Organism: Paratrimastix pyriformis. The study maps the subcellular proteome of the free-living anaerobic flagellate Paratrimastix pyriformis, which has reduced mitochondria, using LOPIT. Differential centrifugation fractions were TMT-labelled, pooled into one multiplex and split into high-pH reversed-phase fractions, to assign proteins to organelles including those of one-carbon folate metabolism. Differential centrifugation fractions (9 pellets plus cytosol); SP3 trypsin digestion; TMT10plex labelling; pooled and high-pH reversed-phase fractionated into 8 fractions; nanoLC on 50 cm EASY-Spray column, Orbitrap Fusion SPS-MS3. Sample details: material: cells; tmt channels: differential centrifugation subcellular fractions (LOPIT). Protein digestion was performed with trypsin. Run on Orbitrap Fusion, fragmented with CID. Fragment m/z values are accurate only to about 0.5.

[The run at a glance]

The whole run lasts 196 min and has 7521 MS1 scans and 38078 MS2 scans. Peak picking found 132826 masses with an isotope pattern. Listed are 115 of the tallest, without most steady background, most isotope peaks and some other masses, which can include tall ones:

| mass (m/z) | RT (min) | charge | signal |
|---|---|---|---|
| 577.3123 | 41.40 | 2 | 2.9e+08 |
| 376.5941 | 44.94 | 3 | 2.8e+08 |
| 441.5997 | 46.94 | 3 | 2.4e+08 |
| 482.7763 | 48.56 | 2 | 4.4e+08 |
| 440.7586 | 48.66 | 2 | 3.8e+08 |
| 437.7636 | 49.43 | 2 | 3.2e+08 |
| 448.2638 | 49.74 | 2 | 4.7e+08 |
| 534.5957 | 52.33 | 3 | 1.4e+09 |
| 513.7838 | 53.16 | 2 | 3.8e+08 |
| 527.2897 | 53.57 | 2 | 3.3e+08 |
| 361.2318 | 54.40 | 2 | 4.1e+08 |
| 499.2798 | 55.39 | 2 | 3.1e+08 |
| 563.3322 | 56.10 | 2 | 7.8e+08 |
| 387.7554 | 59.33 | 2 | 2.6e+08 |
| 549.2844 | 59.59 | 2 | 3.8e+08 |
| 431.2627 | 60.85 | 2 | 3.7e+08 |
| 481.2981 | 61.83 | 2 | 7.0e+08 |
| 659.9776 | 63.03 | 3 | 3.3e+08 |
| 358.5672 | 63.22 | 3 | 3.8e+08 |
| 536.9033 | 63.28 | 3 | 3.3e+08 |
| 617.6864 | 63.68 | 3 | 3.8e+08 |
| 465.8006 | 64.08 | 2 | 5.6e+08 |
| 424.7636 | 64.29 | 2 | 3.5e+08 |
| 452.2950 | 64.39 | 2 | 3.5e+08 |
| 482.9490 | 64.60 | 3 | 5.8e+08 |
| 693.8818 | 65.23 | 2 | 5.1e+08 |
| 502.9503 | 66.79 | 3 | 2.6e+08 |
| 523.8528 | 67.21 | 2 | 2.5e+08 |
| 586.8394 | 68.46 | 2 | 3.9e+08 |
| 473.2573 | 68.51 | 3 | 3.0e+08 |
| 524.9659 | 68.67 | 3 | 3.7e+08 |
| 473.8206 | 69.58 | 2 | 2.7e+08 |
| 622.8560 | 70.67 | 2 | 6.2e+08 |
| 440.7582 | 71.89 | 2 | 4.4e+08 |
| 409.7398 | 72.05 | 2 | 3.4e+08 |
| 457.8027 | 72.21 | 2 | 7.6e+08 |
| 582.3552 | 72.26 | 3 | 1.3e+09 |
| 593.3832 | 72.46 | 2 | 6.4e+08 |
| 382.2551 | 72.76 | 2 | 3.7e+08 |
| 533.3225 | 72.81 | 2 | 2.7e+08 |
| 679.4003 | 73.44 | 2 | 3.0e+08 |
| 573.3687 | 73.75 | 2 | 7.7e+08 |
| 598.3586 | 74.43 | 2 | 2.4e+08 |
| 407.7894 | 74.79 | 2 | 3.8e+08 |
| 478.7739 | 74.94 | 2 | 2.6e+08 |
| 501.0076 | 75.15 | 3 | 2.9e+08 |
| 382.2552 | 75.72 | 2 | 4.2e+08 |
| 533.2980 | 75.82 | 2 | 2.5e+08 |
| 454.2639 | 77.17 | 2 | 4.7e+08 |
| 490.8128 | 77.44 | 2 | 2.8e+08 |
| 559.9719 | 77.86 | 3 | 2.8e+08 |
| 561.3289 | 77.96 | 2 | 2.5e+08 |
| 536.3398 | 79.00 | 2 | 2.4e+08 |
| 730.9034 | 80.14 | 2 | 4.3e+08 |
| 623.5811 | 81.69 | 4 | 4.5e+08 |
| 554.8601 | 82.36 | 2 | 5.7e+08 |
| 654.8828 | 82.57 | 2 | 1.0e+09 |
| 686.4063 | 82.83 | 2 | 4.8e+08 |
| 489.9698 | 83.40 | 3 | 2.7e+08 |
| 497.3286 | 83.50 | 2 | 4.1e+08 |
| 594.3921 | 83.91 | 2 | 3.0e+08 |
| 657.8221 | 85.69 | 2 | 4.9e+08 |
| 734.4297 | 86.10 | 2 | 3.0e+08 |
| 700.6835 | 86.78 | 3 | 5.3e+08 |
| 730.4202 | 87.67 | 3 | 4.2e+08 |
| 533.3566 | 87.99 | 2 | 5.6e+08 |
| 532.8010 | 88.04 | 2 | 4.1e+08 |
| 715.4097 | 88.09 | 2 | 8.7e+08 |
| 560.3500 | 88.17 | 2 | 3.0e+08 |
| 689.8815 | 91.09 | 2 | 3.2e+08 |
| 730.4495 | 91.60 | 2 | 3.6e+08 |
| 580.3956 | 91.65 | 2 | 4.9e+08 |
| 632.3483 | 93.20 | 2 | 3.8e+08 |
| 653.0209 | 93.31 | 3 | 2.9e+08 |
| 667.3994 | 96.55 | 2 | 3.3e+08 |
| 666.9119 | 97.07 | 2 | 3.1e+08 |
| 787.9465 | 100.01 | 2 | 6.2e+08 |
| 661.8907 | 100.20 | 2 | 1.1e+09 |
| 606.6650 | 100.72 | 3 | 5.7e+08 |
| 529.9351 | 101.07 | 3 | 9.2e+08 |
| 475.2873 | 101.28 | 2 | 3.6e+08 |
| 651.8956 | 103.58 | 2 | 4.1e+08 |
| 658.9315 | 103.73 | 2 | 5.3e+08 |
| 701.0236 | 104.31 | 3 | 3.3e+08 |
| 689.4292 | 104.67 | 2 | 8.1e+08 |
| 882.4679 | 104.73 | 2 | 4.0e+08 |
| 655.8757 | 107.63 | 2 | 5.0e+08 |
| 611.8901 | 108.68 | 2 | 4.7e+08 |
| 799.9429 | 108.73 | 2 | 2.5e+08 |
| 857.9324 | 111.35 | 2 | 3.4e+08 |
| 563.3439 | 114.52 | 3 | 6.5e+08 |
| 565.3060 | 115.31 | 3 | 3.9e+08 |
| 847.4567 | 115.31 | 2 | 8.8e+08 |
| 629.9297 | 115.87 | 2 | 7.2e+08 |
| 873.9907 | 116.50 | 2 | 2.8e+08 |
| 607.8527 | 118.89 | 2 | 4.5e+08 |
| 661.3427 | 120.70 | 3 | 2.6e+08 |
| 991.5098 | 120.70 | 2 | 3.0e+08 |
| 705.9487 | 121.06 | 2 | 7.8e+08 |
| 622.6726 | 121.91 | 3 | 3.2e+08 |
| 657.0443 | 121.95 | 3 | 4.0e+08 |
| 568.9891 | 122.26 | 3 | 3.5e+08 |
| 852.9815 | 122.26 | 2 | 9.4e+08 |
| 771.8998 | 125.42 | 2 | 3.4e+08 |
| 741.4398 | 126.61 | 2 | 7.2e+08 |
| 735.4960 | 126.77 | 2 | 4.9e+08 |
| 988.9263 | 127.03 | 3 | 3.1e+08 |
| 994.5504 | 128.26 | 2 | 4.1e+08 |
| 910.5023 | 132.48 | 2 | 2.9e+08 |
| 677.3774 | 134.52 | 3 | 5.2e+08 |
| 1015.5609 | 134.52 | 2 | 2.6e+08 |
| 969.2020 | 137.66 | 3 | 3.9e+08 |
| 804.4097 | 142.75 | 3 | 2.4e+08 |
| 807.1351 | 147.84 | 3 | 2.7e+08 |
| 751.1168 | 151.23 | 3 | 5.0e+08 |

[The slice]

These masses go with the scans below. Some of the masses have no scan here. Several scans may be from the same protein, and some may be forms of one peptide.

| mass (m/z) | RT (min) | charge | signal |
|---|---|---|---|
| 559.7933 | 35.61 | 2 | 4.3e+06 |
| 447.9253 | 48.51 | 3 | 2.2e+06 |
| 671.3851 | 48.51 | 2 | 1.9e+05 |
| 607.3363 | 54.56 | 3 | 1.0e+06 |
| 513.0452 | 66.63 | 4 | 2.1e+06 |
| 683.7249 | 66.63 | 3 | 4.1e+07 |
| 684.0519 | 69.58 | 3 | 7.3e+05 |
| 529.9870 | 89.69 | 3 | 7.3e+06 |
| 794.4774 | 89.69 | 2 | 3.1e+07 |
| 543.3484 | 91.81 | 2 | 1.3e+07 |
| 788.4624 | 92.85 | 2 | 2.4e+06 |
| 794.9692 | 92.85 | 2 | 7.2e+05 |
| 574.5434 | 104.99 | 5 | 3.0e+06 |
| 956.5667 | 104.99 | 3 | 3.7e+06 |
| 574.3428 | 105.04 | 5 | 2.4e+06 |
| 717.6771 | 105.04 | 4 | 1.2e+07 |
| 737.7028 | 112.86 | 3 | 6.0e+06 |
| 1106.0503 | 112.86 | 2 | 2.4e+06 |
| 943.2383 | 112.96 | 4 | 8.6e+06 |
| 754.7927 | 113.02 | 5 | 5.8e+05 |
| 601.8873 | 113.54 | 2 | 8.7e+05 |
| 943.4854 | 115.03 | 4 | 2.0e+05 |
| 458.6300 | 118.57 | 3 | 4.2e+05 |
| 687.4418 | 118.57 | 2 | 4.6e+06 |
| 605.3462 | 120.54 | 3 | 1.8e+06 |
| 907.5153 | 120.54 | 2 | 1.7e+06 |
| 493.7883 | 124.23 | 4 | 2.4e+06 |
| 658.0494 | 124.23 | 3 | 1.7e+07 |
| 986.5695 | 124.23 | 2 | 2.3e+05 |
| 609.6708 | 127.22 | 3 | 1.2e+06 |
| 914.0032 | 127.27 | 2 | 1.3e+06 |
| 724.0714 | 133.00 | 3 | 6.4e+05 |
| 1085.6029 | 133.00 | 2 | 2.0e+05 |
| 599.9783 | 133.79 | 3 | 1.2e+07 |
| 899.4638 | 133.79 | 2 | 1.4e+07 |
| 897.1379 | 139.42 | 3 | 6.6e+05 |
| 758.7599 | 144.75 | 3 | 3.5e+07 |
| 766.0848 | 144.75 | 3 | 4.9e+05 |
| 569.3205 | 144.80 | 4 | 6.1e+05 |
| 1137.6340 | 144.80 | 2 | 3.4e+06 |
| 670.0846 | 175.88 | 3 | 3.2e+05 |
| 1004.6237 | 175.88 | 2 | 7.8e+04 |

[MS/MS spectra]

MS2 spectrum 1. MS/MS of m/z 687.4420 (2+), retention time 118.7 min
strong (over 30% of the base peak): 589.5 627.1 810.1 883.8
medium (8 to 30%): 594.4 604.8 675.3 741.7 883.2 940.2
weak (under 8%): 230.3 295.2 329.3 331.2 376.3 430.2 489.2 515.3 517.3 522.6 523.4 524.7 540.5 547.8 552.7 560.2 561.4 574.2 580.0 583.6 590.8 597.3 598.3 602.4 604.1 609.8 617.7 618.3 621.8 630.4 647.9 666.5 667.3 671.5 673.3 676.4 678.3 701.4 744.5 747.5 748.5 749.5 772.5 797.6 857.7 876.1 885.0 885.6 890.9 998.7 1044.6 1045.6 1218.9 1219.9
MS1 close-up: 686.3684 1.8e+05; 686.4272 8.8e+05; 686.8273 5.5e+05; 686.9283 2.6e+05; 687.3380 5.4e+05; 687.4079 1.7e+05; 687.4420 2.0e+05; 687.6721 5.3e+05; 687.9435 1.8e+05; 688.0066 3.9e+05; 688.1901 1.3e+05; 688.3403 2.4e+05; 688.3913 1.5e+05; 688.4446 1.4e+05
Peptide: [TMT6plex]-EASLAALLK[TMT6plex]
Estimated probability: 0.85
Annotation: 602.4 is y(3) | 376.3 is y(1) | 630.4 is b(4) | 885.6 is b(7) | 701.4 is b(5) | 517.3 is b(3) | 772.5 is b(6) | 331.2 is a(1) | 430.2 is b(2)

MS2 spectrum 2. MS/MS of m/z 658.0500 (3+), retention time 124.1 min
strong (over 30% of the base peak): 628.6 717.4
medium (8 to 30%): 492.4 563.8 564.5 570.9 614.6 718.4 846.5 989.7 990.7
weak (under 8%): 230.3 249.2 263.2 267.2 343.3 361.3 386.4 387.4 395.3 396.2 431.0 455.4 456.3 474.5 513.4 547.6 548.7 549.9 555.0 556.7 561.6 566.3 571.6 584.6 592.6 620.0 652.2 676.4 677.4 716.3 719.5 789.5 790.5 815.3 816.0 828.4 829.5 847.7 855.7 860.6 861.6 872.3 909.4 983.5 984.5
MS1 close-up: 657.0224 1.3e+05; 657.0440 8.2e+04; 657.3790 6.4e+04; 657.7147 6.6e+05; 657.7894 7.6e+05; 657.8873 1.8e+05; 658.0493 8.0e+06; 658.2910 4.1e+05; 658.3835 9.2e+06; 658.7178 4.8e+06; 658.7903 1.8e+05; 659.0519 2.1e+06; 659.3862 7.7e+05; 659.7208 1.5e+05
Peptide: [TMT6plex]-LVAYLAEHEPK[TMT6plex]PF
Estimated probability: 0.99
Annotation: 628.6 is b(9)(2+) | 717.4 is y(4) | 570.9 is b(11)(3+) | 718.4 is y(4) M+1 | 563.8 is b(8)(2+) | 989.7 is b(7) | 492.4 is y(6)(2+) | 846.5 is y(5) | 652.2 is precursor-H2O(3+) | 860.6 is b(6) | 676.4 is b(4) | 789.5 is b(5) | 828.4 is y(5)-H2O | 847.7 is y(5) M+1 | 861.6 is b(6) M+1 | 790.5 is b(5) M+1 | 983.5 is y(6) | 984.5 is y(6) M+1

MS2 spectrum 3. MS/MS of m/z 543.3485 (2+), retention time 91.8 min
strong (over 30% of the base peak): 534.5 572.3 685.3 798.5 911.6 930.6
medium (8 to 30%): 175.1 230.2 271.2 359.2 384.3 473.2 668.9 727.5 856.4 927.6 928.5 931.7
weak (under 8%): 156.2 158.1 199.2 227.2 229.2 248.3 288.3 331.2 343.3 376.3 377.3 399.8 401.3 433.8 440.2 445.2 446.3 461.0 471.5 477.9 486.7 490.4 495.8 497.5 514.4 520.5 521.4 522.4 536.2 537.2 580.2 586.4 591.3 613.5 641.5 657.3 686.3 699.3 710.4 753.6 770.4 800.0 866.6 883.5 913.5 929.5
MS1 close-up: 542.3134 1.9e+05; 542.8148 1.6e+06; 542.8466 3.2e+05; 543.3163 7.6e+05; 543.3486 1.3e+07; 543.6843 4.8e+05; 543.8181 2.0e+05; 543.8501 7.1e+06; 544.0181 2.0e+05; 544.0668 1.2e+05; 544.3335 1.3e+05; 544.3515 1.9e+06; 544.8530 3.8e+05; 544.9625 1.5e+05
Peptide: [TMT6plex]-ENVLLLR
Estimated probability: 0.99
Annotation: 798.5 is b(5) | 534.5 is precursor-H2O(2+) | 685.3 is b(4) | 911.6 is b(6) | 572.3 is b(3) | 175.1 is y(1) | 727.5 is y(6) | 359.2 is b(1) | 271.2 is y(2)-NH3 | 473.2 is b(2) | 384.3 is y(3)-NH3 | 514.4 is y(4) | 613.5 is y(5) | 331.2 is a(1) | 686.3 is b(4) M+1 | 401.3 is y(3) | 158.1 is y(1)-NH3 | 288.3 is y(2) | 445.2 is a(2)

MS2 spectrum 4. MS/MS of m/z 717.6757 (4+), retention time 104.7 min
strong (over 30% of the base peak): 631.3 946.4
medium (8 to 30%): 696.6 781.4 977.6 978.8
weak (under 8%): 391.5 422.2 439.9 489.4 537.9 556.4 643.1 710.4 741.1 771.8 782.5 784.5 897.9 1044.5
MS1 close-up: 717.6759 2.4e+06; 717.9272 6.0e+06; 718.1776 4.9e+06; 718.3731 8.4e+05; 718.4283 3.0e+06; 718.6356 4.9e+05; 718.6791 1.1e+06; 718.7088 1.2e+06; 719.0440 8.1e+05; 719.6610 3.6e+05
Peptide: [TMT6plex]-AALAPGAPVPPESPVPK[TMT6plex]PEEVK[TMT6plex]
Estimated probability: 0.90
Annotation: 631.3 is y(13)(3+) | 946.4 is y(13)(2+) | 977.6 is b(9) | 696.6 is y(15)(3+) | 978.8 is b(9) M+1 | 781.4 is b(7) | 489.4 is b(9)(2+) | 556.4 is b(4) | 897.9 is y(12)(2+) | 439.9 is b(8)(2+) | 782.5 is b(7) M+1 | 1044.5 is y(15)(2+) | 741.1 is y(9)(2+) | 710.4 is b(6)

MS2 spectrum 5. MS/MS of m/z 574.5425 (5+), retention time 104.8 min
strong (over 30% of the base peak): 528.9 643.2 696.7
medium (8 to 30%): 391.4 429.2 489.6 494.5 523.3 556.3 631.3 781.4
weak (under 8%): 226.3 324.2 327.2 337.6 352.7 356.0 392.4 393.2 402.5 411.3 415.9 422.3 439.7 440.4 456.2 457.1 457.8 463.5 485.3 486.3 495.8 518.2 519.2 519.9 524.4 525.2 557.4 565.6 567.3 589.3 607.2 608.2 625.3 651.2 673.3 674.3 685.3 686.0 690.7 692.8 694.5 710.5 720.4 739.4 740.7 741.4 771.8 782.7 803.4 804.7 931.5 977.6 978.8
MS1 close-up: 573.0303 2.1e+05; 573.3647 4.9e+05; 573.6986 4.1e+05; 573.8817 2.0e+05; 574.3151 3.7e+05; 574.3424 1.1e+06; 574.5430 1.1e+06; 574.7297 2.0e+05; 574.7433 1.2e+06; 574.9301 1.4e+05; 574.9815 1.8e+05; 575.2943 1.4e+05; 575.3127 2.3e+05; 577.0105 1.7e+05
Peptide: [TMT6plex]-AALAPGAPVPPESPVPK[TMT6plex]PEEVK[TMT6plex] as its M+1 isotope
Estimated probability: 0.99
Annotation: 643.2 is y(7)(2+) | 696.7 is y(15)(3+) | 631.3 is y(13)(3+) | 489.6 is b(9)(2+) | 391.4 is b(7)(2+) | 556.3 is b(4) | 781.4 is b(7) | 977.6 is b(9) | 710.5 is b(6) | 557.4 is b(4) M+1 | 694.5 is b(13)(2+) | 485.3 is b(3)

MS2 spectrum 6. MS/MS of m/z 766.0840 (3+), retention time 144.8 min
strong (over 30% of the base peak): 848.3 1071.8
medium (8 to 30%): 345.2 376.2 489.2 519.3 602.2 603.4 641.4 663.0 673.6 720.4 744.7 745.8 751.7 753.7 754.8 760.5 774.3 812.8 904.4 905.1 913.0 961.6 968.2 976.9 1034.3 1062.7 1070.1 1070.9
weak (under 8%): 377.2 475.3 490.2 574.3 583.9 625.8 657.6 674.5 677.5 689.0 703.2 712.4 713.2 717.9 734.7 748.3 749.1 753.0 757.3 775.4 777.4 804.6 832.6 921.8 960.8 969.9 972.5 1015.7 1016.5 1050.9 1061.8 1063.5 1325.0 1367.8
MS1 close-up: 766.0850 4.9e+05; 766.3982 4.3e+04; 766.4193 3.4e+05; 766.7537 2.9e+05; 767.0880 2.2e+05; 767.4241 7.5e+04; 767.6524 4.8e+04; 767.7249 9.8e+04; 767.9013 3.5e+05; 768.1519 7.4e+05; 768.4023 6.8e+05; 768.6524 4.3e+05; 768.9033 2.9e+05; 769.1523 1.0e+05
Peptide: [TMT6plex]-DQEGDVVGTEASLAALLK[TMT6plex] with a sodium ion in place of a proton (+21.982 Da); the site is not settled
Estimated probability: 0.90
Annotation: 848.3 is y(15)(2+) or b(15)(2+) | 812.8 is b(14)(2+) | 774.3 is b(5) | 376.2 is y(1) | 976.9 is y(17)(2+) | 602.2 is b(3) or y(3) | 760.5 is precursor-H2O(3+) | 744.7 is y(5) | 345.2 is b(1) | 663.0 is y(11)(2+) | 641.4 is b(10)(2+) or b(4)-H2O | 720.4 is b(12)(2+) | 673.6 is y(4) | 904.4 is b(16)(2+) | 489.2 is y(2) | 972.5 is b(7) | 753.0 is y(13)-H2O(2+) | 377.2 is y(1) M+1 | 1015.7 is y(8) | 712.4 is y(12)(2+) | 775.4 is b(5) M+1 | 757.3 is b(5)-NH3 | 574.3 is a(3) | 674.5 is y(4) M+1 | 583.9 is y(9)(2+)

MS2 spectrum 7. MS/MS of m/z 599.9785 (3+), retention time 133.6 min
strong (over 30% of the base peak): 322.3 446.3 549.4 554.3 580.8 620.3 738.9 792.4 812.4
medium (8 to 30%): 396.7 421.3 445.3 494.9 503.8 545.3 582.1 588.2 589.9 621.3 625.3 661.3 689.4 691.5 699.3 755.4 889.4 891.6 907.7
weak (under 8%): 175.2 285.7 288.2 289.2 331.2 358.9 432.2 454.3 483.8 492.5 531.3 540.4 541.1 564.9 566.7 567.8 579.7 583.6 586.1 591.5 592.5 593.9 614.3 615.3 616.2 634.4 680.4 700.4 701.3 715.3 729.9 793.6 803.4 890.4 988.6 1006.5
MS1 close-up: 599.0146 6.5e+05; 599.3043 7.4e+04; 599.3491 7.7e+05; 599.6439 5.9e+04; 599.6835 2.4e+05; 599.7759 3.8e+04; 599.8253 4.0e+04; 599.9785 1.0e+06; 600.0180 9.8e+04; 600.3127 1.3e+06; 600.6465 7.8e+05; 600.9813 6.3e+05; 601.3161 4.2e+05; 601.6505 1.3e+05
Peptide: [TMT6plex]-TLC[Carbamidomethyl]GMVDTAAQVFR
Estimated probability: 0.99
Annotation: 580.8 is b(9)-H2O(2+) | 738.9 is b(12)(2+) | 549.4 is y(4) | 620.3 is y(5) | 792.4 is b(5) or y(7) | 322.3 is y(2) | 554.3 is b(8)(2+) | 812.4 is b(13)(2+) | 589.9 is b(9)(2+) | 625.3 is b(10)(2+) | 907.7 is y(8) | 691.5 is y(6) | 545.3 is b(8)-H2O(2+) | 661.3 is b(4) | 421.3 is y(3) | 891.6 is b(6) | 396.7 is y(7)(2+) or b(5)(2+) | 494.9 is b(7)-H2O(2+) or y(9)-H2O(2+) | 445.3 is y(8)-H2O(2+) | 503.8 is y(9)(2+) or b(7)(2+) | 621.3 is y(5) M+1 | 689.4 is b(11)(2+) | 175.2 is y(1) | 454.3 is y(8)(2+)

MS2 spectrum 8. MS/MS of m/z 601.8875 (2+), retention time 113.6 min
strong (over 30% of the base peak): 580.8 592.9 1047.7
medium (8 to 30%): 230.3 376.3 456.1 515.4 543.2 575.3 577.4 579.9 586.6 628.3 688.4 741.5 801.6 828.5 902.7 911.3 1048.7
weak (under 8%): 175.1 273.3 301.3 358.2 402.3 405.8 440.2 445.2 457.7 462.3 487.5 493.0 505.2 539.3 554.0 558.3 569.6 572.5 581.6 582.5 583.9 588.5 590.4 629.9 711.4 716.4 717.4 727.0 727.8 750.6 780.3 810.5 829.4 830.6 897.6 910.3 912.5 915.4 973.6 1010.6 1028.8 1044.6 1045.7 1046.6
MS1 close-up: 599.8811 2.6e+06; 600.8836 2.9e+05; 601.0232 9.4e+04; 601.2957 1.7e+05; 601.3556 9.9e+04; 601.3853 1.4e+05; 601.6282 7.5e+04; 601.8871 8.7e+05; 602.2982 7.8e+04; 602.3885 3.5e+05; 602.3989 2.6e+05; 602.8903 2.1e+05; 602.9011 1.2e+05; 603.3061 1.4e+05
Peptide: [TMT6plex]-ATLLLSSLR
Estimated probability: 0.99
Annotation: 592.9 is precursor-H2O(2+) | 628.3 is b(4) | 902.7 is y(8) | 741.5 is b(5) | 515.4 is b(3) | 575.3 is y(5) | 828.5 is b(6) | 801.6 is y(7) | 688.4 is y(6) | 897.6 is b(7)-H2O | 1010.6 is b(8)-H2O | 301.3 is b(1) | 402.3 is b(2) | 829.4 is b(6) M+1 | 358.2 is y(3)-NH3 | 462.3 is y(4) | 175.1 is y(1) | 273.3 is a(1) | 558.3 is y(5)-NH3 | 445.2 is y(4)-NH3 | 1028.8 is b(8) | 810.5 is b(6)-H2O | 487.5 is a(3)

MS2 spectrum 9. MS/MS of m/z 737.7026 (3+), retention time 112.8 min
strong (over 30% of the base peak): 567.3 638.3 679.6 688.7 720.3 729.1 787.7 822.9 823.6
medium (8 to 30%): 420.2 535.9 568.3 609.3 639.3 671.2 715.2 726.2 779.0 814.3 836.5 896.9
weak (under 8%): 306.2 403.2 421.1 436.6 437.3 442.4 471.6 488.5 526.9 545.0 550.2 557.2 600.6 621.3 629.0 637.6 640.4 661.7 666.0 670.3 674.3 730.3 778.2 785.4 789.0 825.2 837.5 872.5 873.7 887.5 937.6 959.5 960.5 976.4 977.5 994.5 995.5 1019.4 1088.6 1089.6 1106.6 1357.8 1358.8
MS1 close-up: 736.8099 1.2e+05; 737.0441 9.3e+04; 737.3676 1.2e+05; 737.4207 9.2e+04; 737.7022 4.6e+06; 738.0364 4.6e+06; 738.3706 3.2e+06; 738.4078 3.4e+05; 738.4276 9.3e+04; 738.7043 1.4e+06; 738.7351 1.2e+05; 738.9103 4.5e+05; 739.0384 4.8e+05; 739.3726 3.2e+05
Peptide: [TMT6plex]-VLDNNSSEEGTVVAFNMR
Estimated probability: 0.99
Annotation: 729.1 is b(12)-H2O(2+) | 787.7 is b(13)(2+) | 567.3 is y(4) | 638.3 is y(5) | 720.3 is y(6)-NH3 | 822.9 is b(14)(2+) | 688.7 is b(11)(2+) | 568.3 is y(4) M+1 | 639.3 is y(5) M+1 | 420.2 is y(3) | 896.9 is b(15)(2+) | 609.3 is b(9)(2+) | 836.5 is y(7) | 671.2 is b(4) | 814.3 is b(14)-H2O(2+) or b(14)-NH3(2+) | 872.5 is b(6) | 1088.6 is b(8) | 994.5 is y(9) | 977.5 is y(9)-NH3 | 837.5 is y(7) M+1 | 306.2 is y(2) | 1089.6 is b(8) M+1 | 959.5 is b(7) | 670.3 is y(12)(2+) | 873.7 is b(6) M+1 | 960.5 is b(7) M+1 | 995.5 is y(9) M+1 | 785.4 is b(5) | 403.2 is y(3)-NH3 | 442.4 is b(2) | 421.1 is y(3) M+1 | 937.6 is y(8) | 887.5 is b(15)-H2O(2+) | 621.3 is y(5)-NH3

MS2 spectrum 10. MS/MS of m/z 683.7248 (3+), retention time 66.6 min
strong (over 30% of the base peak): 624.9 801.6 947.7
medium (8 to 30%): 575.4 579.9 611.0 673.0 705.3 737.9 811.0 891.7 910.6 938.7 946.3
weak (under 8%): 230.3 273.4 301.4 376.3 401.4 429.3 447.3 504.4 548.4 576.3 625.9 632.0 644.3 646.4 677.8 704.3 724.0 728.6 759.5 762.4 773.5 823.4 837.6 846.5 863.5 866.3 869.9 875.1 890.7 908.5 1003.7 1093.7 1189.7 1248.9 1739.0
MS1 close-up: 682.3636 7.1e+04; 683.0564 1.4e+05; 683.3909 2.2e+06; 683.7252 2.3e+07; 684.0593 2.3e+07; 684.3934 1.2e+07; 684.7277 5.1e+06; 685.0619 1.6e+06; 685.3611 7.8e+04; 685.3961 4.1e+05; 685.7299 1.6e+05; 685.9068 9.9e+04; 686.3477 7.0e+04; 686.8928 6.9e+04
Peptide: [TMT6plex]-AQFEGEK[TMT6plex]PEAGAK[TMT6plex]
Estimated probability: 0.99
Annotation: 624.9 is b(7)(2+) | 801.6 is y(6) | 737.9 is b(9)(2+) or y(10)(2+) | 579.9 is y(7)(2+) | 673.0 is y(9)(2+) | 575.4 is y(4) | 811.0 is y(11)(2+) | 705.3 is b(4) | 875.1 is y(12)(2+) | 504.4 is y(3) | 677.8 is precursor-H2O(3+) | 773.5 is b(10)(2+) | 837.6 is b(12)(2+) | 376.3 is y(1) | 301.4 is b(1) | 447.3 is y(2) | 762.4 is b(5)

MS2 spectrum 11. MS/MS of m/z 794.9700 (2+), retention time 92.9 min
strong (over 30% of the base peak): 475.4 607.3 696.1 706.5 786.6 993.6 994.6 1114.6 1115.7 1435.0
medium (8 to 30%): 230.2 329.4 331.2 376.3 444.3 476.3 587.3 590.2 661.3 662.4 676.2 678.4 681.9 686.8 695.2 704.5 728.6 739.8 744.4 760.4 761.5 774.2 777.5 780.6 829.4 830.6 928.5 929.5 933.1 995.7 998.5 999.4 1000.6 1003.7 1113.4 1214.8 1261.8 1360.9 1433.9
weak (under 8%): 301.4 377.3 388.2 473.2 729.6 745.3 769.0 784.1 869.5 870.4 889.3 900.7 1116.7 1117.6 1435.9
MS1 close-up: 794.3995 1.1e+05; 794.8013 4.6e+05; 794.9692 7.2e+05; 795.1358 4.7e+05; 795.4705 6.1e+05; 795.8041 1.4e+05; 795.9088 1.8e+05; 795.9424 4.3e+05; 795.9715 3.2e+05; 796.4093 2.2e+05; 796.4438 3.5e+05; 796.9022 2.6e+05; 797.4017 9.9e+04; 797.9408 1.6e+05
Peptide: [TMT6plex]-VGSNLQ[Deamidated]VADVK[TMT6plex]
Estimated probability: 0.90
Alternatives: [TMT6plex]-VGSN[Deamidated]LQVADVK[TMT6plex] (prob. 0.05)
The peaks do not settle the modification site.
Annotation for the first candidate: 475.4 is y(2) | 1114.6 is b(9) | 476.3 is y(2) M+1 | 376.3 is y(1) | 829.4 is b(6) | 760.4 is y(5) | 587.3 is b(4) | 661.3 is y(4) | 590.2 is y(3) | 928.5 is b(7) | 329.4 is b(1) | 900.7 is a(7) | 301.4 is a(1) | 473.2 is b(3) | 889.3 is y(6)

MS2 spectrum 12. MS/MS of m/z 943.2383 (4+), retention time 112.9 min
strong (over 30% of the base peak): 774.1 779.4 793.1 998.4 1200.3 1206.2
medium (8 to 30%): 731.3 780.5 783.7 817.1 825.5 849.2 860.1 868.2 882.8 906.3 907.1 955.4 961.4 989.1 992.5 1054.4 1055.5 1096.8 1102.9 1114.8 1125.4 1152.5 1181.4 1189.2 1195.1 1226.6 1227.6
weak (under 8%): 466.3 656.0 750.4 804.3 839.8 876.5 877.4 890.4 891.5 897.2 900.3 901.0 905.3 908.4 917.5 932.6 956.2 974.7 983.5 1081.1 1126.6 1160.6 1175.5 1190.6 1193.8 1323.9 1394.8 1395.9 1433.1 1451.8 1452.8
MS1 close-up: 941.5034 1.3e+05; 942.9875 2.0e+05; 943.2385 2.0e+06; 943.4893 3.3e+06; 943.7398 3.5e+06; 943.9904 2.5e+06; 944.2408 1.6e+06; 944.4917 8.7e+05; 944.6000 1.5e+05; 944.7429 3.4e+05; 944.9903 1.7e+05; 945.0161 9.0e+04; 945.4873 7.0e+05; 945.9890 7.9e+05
Peptide: [TMT6plex]-SLTIC[Carbamidomethyl]LFEEEK[TMT6plex]RPEGQPATAFQPSEYQR
Estimated probability: 0.99
Annotation: 779.4 is y(6) | 774.1 is y(18)(3+) | 793.1 is b(16)(3+) | 731.3 is b(14)(3+) | 780.5 is y(6) M+1 | 907.1 is y(7) | 906.3 is b(20)(3+) | 1054.4 is y(8) | 1125.4 is y(9) | 1055.5 is y(8) M+1 | 1226.6 is y(10) | 817.1 is y(19)(3+) | 955.4 is b(21)(3+) | 1227.6 is y(10) M+1 | 466.3 is y(3) | 1394.8 is y(12) | 890.4 is y(7)-NH3 | 1126.6 is y(9) M+1 | 917.5 is b(6) | 804.3 is b(5) | 1175.5 is b(8)-H2O | 1451.8 is b(10)

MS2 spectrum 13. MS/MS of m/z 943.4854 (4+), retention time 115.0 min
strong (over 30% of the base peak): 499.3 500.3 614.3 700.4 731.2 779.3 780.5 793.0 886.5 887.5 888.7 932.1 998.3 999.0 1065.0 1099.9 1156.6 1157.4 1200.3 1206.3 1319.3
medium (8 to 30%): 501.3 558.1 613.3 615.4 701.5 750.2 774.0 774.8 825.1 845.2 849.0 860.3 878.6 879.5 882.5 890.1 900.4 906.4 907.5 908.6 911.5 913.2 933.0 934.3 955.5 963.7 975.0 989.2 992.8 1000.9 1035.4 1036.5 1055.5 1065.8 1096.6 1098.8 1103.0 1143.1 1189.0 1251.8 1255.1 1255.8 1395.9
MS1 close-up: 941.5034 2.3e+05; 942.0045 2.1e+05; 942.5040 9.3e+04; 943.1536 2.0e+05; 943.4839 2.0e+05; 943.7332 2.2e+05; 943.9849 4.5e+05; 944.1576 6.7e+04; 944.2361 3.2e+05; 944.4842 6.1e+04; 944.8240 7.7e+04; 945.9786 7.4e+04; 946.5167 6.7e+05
Peptide: [TMT6plex]-SLTIC[Carbamidomethyl]LFEEEK[TMT6plex]RPEGQPATAFQ[Deamidated]PSEYQR
Estimated probability: 0.45
Alternatives: [TMT6plex]-SLTIC[Carbamidomethyl]LFEEEK[TMT6plex]RPEGQ[Deamidated]PATAFQPSEYQR (prob. 0.15); [TMT6plex]-SLTIC[Carbamidomethyl]LFEEEK[TMT6plex]RPEGQPATAFQPSEYQ[Deamidated]R (prob. 0.10); [TMT6plex]-SLTIC[Carbamidomethyl]LFEEEK[TMT6plex]RPEGQPATAFQPSEYQR as its M+1 isotope (prob. 0.10)
Annotation for the first candidate: 998.3 is b(22)(3+) | 779.3 is y(6) | 793.0 is b(16)(3+) | 731.2 is b(14)(3+) | 614.3 is y(10)(2+) | 849.0 is b(18)(3+) | 906.4 is b(20)(3+) | 860.3 is y(20)(3+) | 1395.9 is y(12) | 1189.0 is b(16)(2+) | 908.6 is y(7) | 1055.5 is y(8)

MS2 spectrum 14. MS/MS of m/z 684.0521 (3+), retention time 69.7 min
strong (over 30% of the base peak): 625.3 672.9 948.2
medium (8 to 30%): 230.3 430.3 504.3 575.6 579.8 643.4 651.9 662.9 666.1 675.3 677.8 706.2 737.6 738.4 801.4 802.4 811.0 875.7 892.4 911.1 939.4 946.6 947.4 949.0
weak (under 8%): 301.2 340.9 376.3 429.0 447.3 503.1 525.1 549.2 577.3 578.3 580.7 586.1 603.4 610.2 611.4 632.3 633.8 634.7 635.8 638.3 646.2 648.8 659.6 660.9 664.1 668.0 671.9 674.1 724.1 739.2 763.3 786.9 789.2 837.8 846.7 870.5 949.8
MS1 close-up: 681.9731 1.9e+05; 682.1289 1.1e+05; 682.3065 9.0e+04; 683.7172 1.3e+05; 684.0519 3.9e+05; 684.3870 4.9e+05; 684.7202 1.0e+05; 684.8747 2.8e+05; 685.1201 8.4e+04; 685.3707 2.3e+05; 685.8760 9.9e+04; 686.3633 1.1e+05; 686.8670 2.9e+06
Relative to scan 10, the neutral mass is about 0.98 Da heavier. Recurring here: scan 10's y(1), y(2), y(3), y(4), y(6), y(7)(2+), y(9)(2+) and y(11)(2+).
Peptide: [TMT6plex]-AQ[Deamidated]FEGEK[TMT6plex]PEAGAK[TMT6plex]
Estimated probability: 0.98
Annotation: 625.3 is b(7)(2+) | 672.9 is y(9)(2+) | 801.4 is y(6) | 579.8 is y(7)(2+) | 575.6 is y(4) | 738.4 is b(9)(2+) | 706.2 is b(4) | 892.4 is b(6) | 811.0 is y(11)(2+) | 875.7 is y(12)(2+) | 504.3 is y(3) | 737.6 is y(10)(2+) | 763.3 is b(5) | 301.2 is b(1) | 376.3 is y(1) | 577.3 is b(3) | 549.2 is a(3) | 447.3 is y(2)

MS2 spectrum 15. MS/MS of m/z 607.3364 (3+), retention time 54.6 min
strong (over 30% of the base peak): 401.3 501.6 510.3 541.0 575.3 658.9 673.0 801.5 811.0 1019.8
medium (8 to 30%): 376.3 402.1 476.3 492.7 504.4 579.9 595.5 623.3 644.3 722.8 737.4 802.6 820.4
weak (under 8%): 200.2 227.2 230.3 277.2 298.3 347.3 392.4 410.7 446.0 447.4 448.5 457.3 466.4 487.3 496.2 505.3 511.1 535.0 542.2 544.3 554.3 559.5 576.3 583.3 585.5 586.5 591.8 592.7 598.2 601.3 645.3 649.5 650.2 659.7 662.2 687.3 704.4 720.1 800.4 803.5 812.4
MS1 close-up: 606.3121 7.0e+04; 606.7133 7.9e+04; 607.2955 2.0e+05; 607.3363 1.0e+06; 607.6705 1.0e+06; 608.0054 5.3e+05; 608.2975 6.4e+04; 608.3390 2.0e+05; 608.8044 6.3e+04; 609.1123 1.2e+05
Relative to scan 10, this peptide measures about 229.17 Da lighter. Shared peaks include that scan's y(1), y(2), y(3), y(4), y(6), y(7)(2+), y(9)(2+) and y(11)(2+). Shifted by that mass, divided by the ion's charge: that scan's b(4) to 476.3, b(7)(2+) to 510.3, b(10)(2+) to 658.9, b(12)(2+) to 722.8.
Peptide: AQFEGEK[TMT6plex]PEAGAK[TMT6plex]
Estimated probability: 0.99
Annotation: 801.5 is y(6) | 510.3 is b(7)(2+) | 575.3 is y(4) | 401.3 is y(6)(2+) | 541.0 is y(11)(3+) | 811.0 is y(11)(2+) | 673.0 is y(9)(2+) | 658.9 is b(10)(2+) | 504.4 is y(3) | 579.9 is y(7)(2+) | 737.4 is y(10)(2+) | 376.3 is y(1) | 722.8 is b(12)(2+) | 802.6 is y(6) M+1 | 623.3 is b(9)(2+) | 644.3 is y(8)(2+) or b(6)-H2O | 476.3 is b(4) | 662.2 is b(6) | 200.2 is b(2) | 447.4 is y(2) | 347.3 is b(3) | 704.4 is y(5) | 487.3 is y(3)-NH3 | 505.3 is y(3) M+1 | 576.3 is y(4) M+1

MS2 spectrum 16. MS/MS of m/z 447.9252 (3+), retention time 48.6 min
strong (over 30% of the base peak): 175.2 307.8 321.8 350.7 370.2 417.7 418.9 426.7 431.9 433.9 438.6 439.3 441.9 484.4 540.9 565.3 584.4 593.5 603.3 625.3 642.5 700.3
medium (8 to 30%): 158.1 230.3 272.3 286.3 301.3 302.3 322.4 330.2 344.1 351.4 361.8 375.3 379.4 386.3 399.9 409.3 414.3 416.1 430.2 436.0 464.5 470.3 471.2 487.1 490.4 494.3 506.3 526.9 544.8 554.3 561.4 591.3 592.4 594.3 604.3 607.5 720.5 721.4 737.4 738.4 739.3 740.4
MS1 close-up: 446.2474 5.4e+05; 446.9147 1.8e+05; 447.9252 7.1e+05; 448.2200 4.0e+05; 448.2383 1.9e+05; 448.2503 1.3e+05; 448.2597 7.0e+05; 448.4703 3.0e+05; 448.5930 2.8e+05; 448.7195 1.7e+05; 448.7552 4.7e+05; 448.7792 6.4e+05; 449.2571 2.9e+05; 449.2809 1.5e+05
Peptide: [TMT6plex]-RGGAAPPMLSR
Estimated probability: 0.99
Annotation: 603.3 is y(5) | 370.2 is b(6)(2+) | 350.7 is y(6)(2+) | 484.4 is b(8)(2+) | 540.9 is b(9)(2+) | 584.4 is b(10)(2+) | 321.8 is b(5)(2+) | 175.2 is y(1) | 700.3 is y(6) | 642.5 is b(5) | 604.3 is y(5) M+1 | 302.3 is y(5)(2+) | 506.3 is y(4) | 375.3 is y(3) | 386.3 is b(1) or y(7)(2+) | 286.3 is b(4)(2+) | 158.1 is y(1)-NH3

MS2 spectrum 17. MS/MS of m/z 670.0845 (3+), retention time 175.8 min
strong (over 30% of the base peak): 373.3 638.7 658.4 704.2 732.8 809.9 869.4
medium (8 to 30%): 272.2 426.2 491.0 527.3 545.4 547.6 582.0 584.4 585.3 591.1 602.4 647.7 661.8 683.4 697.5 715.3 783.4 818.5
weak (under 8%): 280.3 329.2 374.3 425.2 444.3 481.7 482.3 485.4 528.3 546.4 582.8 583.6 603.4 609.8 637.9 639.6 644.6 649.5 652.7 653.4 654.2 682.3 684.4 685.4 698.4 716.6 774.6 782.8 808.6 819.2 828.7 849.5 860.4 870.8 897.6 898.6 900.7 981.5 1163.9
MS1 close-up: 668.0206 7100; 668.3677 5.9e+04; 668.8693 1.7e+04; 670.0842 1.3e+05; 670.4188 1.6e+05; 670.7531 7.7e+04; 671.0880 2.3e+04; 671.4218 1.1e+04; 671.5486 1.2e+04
Peptide: [TMT6plex]-ALAVVPSLISLIGTATPR
Estimated probability: 0.99
Annotation: 809.9 is b(15)-H2O(2+) | 638.7 is b(11)-H2O(2+) | 704.2 is b(12)(2+) | 869.4 is b(16)(2+) | 732.8 is b(13)(2+) | 373.3 is y(3) | 582.0 is b(10)-H2O(2+) | 547.6 is b(9)(2+) | 584.4 is b(4) or y(6)-H2O | 591.1 is b(10)(2+) | 647.7 is b(11)(2+) | 602.4 is y(6) | 697.5 is y(7)-H2O | 683.4 is b(5) | 272.2 is y(2) | 783.4 is b(14)(2+) | 818.5 is b(15)(2+) | 527.3 is y(5)-H2O | 715.3 is y(7) | 545.4 is y(5) | 426.2 is y(4)-H2O | 491.0 is b(8)(2+) | 603.4 is y(6) M+1 | 684.4 is b(5) M+1 | 374.3 is y(3) M+1 | 444.3 is y(4) | 528.3 is y(5)-H2O M+1 | 485.4 is b(3) | 546.4 is y(5) M+1 | 849.5 is b(7)-H2O | 828.7 is y(8)

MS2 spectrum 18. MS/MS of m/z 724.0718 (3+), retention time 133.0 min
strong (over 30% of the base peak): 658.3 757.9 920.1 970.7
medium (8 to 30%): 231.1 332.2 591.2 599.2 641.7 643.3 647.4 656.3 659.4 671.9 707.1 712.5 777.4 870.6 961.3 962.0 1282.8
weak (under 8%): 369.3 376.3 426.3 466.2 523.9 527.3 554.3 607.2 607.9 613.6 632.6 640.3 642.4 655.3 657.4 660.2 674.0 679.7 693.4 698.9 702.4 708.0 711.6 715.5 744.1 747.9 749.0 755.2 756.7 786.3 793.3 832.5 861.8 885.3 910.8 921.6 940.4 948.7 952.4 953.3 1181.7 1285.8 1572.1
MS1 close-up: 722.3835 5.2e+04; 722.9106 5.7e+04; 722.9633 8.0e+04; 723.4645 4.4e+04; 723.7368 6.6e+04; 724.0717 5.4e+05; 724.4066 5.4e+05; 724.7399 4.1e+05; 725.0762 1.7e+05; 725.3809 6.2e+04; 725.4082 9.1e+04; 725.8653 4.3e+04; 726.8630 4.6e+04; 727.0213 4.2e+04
Peptide: [TMT6plex]-LLTTPPPPPAAGATGPAVTPD
Estimated probability: 0.90
Annotation: 970.7 is b(19)(2+) | 920.1 is b(18)(2+) | 658.3 is b(4) | 757.9 is b(14)(2+) | 231.1 is y(2) | 332.2 is y(3) | 656.3 is y(7) | 707.1 is b(13)(2+) | 777.4 is b(15)-H2O(2+) | 643.3 is b(11)(2+) | 671.9 is b(12)(2+) | 961.3 is b(19)-H2O(2+) | 870.6 is b(17)(2+) | 659.4 is b(4) M+1 | 599.2 is y(6) | 607.9 is b(10)(2+) | 885.3 is y(10) | 786.3 is b(15)(2+) | 749.0 is b(14)-H2O(2+) | 1285.8 is b(11) | 640.3 is b(4)-H2O | 657.4 is y(7) M+1

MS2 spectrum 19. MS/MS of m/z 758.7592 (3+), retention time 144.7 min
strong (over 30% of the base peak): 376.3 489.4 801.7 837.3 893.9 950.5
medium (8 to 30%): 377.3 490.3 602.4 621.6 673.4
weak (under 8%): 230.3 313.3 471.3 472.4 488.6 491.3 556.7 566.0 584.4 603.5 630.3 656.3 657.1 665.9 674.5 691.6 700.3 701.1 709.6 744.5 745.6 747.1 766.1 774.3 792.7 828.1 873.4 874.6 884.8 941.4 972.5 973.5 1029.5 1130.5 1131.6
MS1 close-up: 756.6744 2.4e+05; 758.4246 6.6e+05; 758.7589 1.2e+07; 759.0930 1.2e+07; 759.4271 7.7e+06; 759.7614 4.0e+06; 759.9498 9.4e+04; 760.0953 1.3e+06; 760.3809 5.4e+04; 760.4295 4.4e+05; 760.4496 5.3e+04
Against scan 6, this peptide measures about 21.97 Da lighter. Shared peaks include scan 6's b(7), y(1), y(2), y(4) and y(5). Shifted by that mass, divided by the ion's charge: that scan's b(12)(2+) to 709.6, b(14)(2+) to 801.7.
Peptide: [TMT6plex]-DQEGDVVGTEASLAALLK[TMT6plex]
Estimated probability: 0.99
Annotation: 893.9 is b(16)(2+) | 837.3 is y(15)(2+) or b(15)(2+) | 801.7 is b(14)(2+) | 376.3 is y(1) | 489.4 is y(2) | 602.4 is y(3) | 490.3 is y(2) M+1 | 377.3 is y(1) M+1 | 673.4 is y(4) | 621.6 is b(10)-H2O(2+) | 744.5 is y(5) | 972.5 is b(7) | 665.9 is b(11)(2+) | 709.6 is b(12)(2+) | 603.5 is y(3) M+1 | 700.3 is b(12)-H2O(2+) | 674.5 is y(4) M+1 | 973.5 is b(7) M+1 | 873.4 is b(6) | 766.1 is b(13)(2+) | 745.6 is y(5) M+1 | 471.3 is y(2)-H2O | 566.0 is b(9)(2+) | 630.3 is b(10)(2+) | 1130.5 is b(9) | 874.6 is b(6) M+1 | 1029.5 is b(8) | 1131.6 is b(9) M+1

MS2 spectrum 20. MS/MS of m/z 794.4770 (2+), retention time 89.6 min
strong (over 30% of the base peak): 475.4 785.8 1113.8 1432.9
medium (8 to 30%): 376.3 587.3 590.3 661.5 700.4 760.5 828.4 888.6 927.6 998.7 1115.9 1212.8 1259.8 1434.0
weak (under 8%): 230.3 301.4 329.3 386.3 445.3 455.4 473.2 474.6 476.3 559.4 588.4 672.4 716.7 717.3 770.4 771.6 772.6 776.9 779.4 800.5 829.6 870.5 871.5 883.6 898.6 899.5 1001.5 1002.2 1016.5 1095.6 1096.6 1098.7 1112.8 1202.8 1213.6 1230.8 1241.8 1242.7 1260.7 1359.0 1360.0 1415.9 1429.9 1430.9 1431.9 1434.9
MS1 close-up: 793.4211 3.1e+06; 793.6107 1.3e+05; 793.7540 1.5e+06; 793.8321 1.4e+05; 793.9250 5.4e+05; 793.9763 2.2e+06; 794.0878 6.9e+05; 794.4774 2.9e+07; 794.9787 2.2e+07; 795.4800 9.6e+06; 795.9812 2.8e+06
Compared with scan 11, the neutral mass is about 0.99 Da lighter. Recurring here: scan 11's b(1), b(3), b(4), y(1), y(2), y(3), y(4) and y(5).
Peptide: [TMT6plex]-VGSNLQVADVK[TMT6plex]
Estimated probability: 0.99
Annotation: 1113.8 is b(9) | 475.4 is y(2) | 785.8 is precursor-H2O(2+) | 828.4 is b(6) | 927.6 is b(7) | 661.5 is y(4) | 1259.8 is y(10) | 760.5 is y(5) | 376.3 is y(1) | 587.3 is b(4) | 1212.8 is b(10) | 700.4 is b(5) | 998.7 is b(8) | 590.3 is y(3) | 1115.9 is y(8) | 888.6 is y(6) | 329.3 is b(1) | 1001.5 is y(7) | 871.5 is y(6)-NH3 | 476.3 is y(2) M+1 | 1096.6 is b(9)-NH3 | 301.4 is a(1) | 473.2 is b(3) | 386.3 is b(2) | 1202.8 is y(9) | 588.4 is b(4) M+1 | 870.5 is y(6)-H2O | 1260.7 is y(10) M+1 | 1213.6 is b(10) M+1 | 829.6 is b(6) M+1 | 455.4 is b(3)-H2O

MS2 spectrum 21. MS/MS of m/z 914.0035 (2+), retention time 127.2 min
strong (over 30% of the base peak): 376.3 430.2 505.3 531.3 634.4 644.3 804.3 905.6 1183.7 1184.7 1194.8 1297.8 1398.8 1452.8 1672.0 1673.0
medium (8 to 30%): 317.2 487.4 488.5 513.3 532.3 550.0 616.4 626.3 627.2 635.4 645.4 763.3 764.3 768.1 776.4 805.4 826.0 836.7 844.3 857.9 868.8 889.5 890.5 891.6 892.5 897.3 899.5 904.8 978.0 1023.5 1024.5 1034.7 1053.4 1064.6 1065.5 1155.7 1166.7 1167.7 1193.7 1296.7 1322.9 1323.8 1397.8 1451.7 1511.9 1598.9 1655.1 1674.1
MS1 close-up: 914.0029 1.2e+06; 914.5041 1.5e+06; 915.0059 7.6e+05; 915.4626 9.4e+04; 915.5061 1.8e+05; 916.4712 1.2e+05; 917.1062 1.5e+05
Peptide: [TMT6plex]-SLTIC[Carbamidomethyl]LFEEEK[TMT6plex]
Estimated probability: 0.99
Annotation: 531.3 is b(3) | 1183.7 is y(7) | 634.4 is y(3) | 644.3 is b(4) | 376.3 is y(1) | 804.3 is b(5) | 505.3 is y(2) | 430.2 is b(2) | 763.3 is y(4) | 317.2 is b(1) | 892.5 is y(5)-H2O | 1193.7 is b(8) | 1296.7 is y(8) | 1023.5 is y(6) | 532.3 is b(3) M+1 | 1397.8 is y(9) | 626.3 is b(4)-H2O | 645.4 is b(4) M+1 | 764.3 is y(4) M+1 | 635.4 is y(3) M+1 | 1451.7 is b(10) | 513.3 is b(3)-H2O | 1322.9 is b(9) | 1064.6 is b(7) | 776.4 is a(5) | 904.8 is precursor-H2O(2+) | 899.5 is b(6)-H2O | 616.4 is a(4) or y(3)-H2O | 889.5 is a(6) | 627.2 is b(4)-H2O M+1

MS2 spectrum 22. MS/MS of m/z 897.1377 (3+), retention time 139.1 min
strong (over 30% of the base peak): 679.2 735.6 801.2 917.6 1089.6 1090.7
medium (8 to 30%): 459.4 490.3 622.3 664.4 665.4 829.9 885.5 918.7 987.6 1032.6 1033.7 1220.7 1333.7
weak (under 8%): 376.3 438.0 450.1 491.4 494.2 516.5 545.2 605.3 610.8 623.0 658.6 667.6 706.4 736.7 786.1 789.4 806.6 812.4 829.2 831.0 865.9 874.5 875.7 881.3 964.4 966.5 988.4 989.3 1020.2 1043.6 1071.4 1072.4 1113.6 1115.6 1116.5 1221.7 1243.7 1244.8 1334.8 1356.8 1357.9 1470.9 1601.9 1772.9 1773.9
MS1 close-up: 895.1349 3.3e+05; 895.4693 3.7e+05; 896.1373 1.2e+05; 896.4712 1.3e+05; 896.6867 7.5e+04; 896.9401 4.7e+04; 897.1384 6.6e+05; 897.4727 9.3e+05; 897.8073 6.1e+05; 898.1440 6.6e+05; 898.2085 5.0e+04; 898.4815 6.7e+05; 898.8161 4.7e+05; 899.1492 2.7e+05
Peptide: [TMT6plex]-TEGM[Oxidation]PLLQQILMGDPNTDGGK[TMT6plex]
Estimated probability: 0.99
Annotation: 679.2 is b(10)(2+) | 735.6 is b(11)(2+) | 917.6 is y(7) | 1089.6 is y(9) | 801.2 is b(12)(2+) | 1090.7 is y(9) M+1 | 459.4 is y(7)(2+) | 1032.6 is y(8) | 987.6 is b(7) | 664.4 is b(4) | 918.7 is y(7) M+1 | 1033.7 is y(8) M+1 | 829.9 is b(13)(2+) | 1220.7 is y(10) | 490.3 is y(3) | 622.3 is b(9)(2+) | 1333.7 is y(11) | 874.5 is b(6) | 1773.9 is b(14) M+1 | 988.4 is b(7) M+1 | 1221.7 is y(10) M+1 | 1772.9 is b(14) | 1356.8 is b(10) | 610.8 is y(10)(2+) | 1334.8 is y(11) M+1 | 376.3 is y(1) | 706.4 is y(5) | 1243.7 is b(9) | 667.6 is y(11)(2+) | 1244.8 is b(9) M+1 | 491.4 is y(3) M+1 | 875.7 is b(6) M+1

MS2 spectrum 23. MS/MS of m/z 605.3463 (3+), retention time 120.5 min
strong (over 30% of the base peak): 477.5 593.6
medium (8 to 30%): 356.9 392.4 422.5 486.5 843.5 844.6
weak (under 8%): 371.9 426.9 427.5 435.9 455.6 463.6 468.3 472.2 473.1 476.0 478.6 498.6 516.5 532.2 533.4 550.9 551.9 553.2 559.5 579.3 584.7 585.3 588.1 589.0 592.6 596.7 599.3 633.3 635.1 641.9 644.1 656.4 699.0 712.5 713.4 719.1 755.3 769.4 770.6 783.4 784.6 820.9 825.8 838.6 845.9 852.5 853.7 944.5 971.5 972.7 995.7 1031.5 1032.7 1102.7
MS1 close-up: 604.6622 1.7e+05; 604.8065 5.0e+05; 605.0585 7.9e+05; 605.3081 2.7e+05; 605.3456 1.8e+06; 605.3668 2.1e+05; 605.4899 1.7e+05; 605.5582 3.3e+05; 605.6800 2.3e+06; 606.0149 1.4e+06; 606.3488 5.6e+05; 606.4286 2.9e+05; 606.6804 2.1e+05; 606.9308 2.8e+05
Peptide: [TMT6plex]-AGQLLASTPLTDIER
Estimated probability: 0.99
Annotation: 477.5 is b(8)-H2O(2+) | 843.5 is y(7) | 844.6 is y(7) M+1 | 422.5 is y(7)(2+) | 392.4 is b(6)(2+) | 486.5 is b(8)(2+) | 356.9 is b(5)(2+) | 426.9 is b(7)-H2O(2+) | 712.5 is b(5) | 641.9 is b(11)(2+) | 435.9 is b(7)(2+) | 971.5 is b(8) | 783.4 is b(6) | 852.5 is b(7)-H2O | 713.4 is b(5) M+1 | 784.6 is b(6) M+1

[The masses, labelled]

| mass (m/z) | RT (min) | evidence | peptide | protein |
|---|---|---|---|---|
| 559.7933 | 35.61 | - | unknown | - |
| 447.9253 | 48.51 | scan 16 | [TMT6plex]-RGGAAPPMLSR | E3 ubiquitin-protein ligase HERC2 (A0ABQ8UH86) |
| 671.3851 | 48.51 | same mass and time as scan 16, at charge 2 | [TMT6plex]-RGGAAPPMLSR | E3 ubiquitin-protein ligase HERC2 (A0ABQ8UH86) |
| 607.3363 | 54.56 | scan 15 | AQFEGEK[TMT6plex]PEAGAK[TMT6plex] | E3 ubiquitin-protein ligase HERC2 (A0ABQ8UH86) |
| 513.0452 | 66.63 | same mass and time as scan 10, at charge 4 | [TMT6plex]-AQFEGEK[TMT6plex]PEAGAK[TMT6plex] | E3 ubiquitin-protein ligase HERC2 (A0ABQ8UH86) |
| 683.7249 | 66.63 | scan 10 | [TMT6plex]-AQFEGEK[TMT6plex]PEAGAK[TMT6plex] | E3 ubiquitin-protein ligase HERC2 (A0ABQ8UH86) |
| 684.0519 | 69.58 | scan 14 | [TMT6plex]-AQ[Deamidated]FEGEK[TMT6plex]PEAGAK[TMT6plex] | E3 ubiquitin-protein ligase HERC2 (A0ABQ8UH86) |
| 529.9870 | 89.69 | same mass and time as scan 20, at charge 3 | [TMT6plex]-VGSNLQVADVK[TMT6plex] | E3 ubiquitin-protein ligase HERC2 (A0ABQ8UH86) |
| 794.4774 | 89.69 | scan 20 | [TMT6plex]-VGSNLQVADVK[TMT6plex] | E3 ubiquitin-protein ligase HERC2 (A0ABQ8UH86) |
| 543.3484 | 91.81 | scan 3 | [TMT6plex]-ENVLLLR | E3 ubiquitin-protein ligase HERC2 (A0ABQ8UH86) |
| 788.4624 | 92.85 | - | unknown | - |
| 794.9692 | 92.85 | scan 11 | [TMT6plex]-VGSNLQ[Deamidated]VADVK[TMT6plex] (site uncertain) | E3 ubiquitin-protein ligase HERC2 (A0ABQ8UH86) |
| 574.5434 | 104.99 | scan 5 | [TMT6plex]-AALAPGAPVPPESPVPK[TMT6plex]PEEVK[TMT6plex] as its M+1 isotope | E3 ubiquitin-protein ligase HERC2 (A0ABQ8UH86) |
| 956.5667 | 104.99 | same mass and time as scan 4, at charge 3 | [TMT6plex]-AALAPGAPVPPESPVPK[TMT6plex]PEEVK[TMT6plex] | E3 ubiquitin-protein ligase HERC2 (A0ABQ8UH86) |
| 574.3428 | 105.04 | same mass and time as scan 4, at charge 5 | [TMT6plex]-AALAPGAPVPPESPVPK[TMT6plex]PEEVK[TMT6plex] | E3 ubiquitin-protein ligase HERC2 (A0ABQ8UH86) |
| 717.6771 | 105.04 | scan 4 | [TMT6plex]-AALAPGAPVPPESPVPK[TMT6plex]PEEVK[TMT6plex] | E3 ubiquitin-protein ligase HERC2 (A0ABQ8UH86) |
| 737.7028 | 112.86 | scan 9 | [TMT6plex]-VLDNNSSEEGTVVAFNMR | E3 ubiquitin-protein ligase HERC2 (A0ABQ8UH86) |
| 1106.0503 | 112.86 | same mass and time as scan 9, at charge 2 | [TMT6plex]-VLDNNSSEEGTVVAFNMR | E3 ubiquitin-protein ligase HERC2 (A0ABQ8UH86) |
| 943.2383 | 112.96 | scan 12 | [TMT6plex]-SLTIC[Carbamidomethyl]LFEEEK[TMT6plex]RPEGQPATAFQPSEYQR | E3 ubiquitin-protein ligase HERC2 (A0ABQ8UH86) |
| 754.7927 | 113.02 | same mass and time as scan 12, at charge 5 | [TMT6plex]-SLTIC[Carbamidomethyl]LFEEEK[TMT6plex]RPEGQPATAFQPSEYQR | E3 ubiquitin-protein ligase HERC2 (A0ABQ8UH86) |
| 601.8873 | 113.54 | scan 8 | [TMT6plex]-ATLLLSSLR | E3 ubiquitin-protein ligase HERC2 (A0ABQ8UH86) |
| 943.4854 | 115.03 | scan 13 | [TMT6plex]-SLTIC[Carbamidomethyl]LFEEEK[TMT6plex]RPEGQPATAFQ[Deamidated]PSEYQR (only a guess) | E3 ubiquitin-protein ligase HERC2 (A0ABQ8UH86), if the peptide is right |
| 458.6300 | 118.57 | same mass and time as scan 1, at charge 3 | [TMT6plex]-EASLAALLK[TMT6plex] | E3 ubiquitin-protein ligase HERC2 (A0ABQ8UH86) |
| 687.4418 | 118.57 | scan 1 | [TMT6plex]-EASLAALLK[TMT6plex] | E3 ubiquitin-protein ligase HERC2 (A0ABQ8UH86) |
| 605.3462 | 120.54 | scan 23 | [TMT6plex]-AGQLLASTPLTDIER | E3 ubiquitin-protein ligase HERC2 (A0ABQ8UH86) |
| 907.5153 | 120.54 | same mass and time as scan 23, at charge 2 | [TMT6plex]-AGQLLASTPLTDIER | E3 ubiquitin-protein ligase HERC2 (A0ABQ8UH86) |
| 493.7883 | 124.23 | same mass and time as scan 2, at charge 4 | [TMT6plex]-LVAYLAEHEPK[TMT6plex]PF | E3 ubiquitin-protein ligase HERC2 (A0ABQ8UH86) |
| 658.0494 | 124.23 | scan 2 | [TMT6plex]-LVAYLAEHEPK[TMT6plex]PF | E3 ubiquitin-protein ligase HERC2 (A0ABQ8UH86) |
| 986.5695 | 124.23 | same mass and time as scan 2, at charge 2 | [TMT6plex]-LVAYLAEHEPK[TMT6plex]PF | E3 ubiquitin-protein ligase HERC2 (A0ABQ8UH86) |
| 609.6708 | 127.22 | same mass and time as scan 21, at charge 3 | [TMT6plex]-SLTIC[Carbamidomethyl]LFEEEK[TMT6plex] | E3 ubiquitin-protein ligase HERC2 (A0ABQ8UH86) |
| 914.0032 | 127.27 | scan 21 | [TMT6plex]-SLTIC[Carbamidomethyl]LFEEEK[TMT6plex] | E3 ubiquitin-protein ligase HERC2 (A0ABQ8UH86) |
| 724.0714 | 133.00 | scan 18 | [TMT6plex]-LLTTPPPPPAAGATGPAVTPD | E3 ubiquitin-protein ligase HERC2 (A0ABQ8UH86) |
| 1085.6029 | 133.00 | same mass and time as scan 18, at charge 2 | [TMT6plex]-LLTTPPPPPAAGATGPAVTPD | E3 ubiquitin-protein ligase HERC2 (A0ABQ8UH86) |
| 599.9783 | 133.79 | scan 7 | [TMT6plex]-TLC[Carbamidomethyl]GMVDTAAQVFR | E3 ubiquitin-protein ligase HERC2 (A0ABQ8UH86) |
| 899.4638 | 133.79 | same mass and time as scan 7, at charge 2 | [TMT6plex]-TLC[Carbamidomethyl]GMVDTAAQVFR | E3 ubiquitin-protein ligase HERC2 (A0ABQ8UH86) |
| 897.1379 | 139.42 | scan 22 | [TMT6plex]-TEGM[Oxidation]PLLQQILMGDPNTDGGK[TMT6plex] | E3 ubiquitin-protein ligase HERC2 (A0ABQ8UH86) |
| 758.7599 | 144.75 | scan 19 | [TMT6plex]-DQEGDVVGTEASLAALLK[TMT6plex] | E3 ubiquitin-protein ligase HERC2 (A0ABQ8UH86) |
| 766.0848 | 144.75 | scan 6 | [TMT6plex]-DQEGDVVGTEASLAALLK[TMT6plex], carrying a sodium ion in place of a proton (+21.982 Da) at an undetermined site | E3 ubiquitin-protein ligase HERC2 (A0ABQ8UH86) |
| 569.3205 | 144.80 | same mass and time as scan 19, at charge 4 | [TMT6plex]-DQEGDVVGTEASLAALLK[TMT6plex] | E3 ubiquitin-protein ligase HERC2 (A0ABQ8UH86) |
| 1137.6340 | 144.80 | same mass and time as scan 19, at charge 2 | [TMT6plex]-DQEGDVVGTEASLAALLK[TMT6plex] | E3 ubiquitin-protein ligase HERC2 (A0ABQ8UH86) |
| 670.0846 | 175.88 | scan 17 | [TMT6plex]-ALAVVPSLISLIGTATPR | E3 ubiquitin-protein ligase HERC2 (A0ABQ8UH86) |
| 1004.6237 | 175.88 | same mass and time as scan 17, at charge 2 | [TMT6plex]-ALAVVPSLISLIGTATPR | E3 ubiquitin-protein ligase HERC2 (A0ABQ8UH86) |

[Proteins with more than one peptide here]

- Scans 1, 2, 3, 4, 5, 6, 7, 8, 9, 10, 11, 12, 14, 15, 16, 17, 18, 19, 20, 21, 22 and 23: 17 peptides of E3 ubiquitin-protein ligase HERC2 (PAPYR_6903, A0ABQ8UH86). These scans cover residues 763-777, 808-825, 886-919, 957-977, 1063-1073, 1099-1109, 1275-1302, 1307-1320, 1324-1343, 1433-1450, 1641-1662, 1693-1710 and 1878-1886 of its 4214 residues. Scan 13 may belong here too.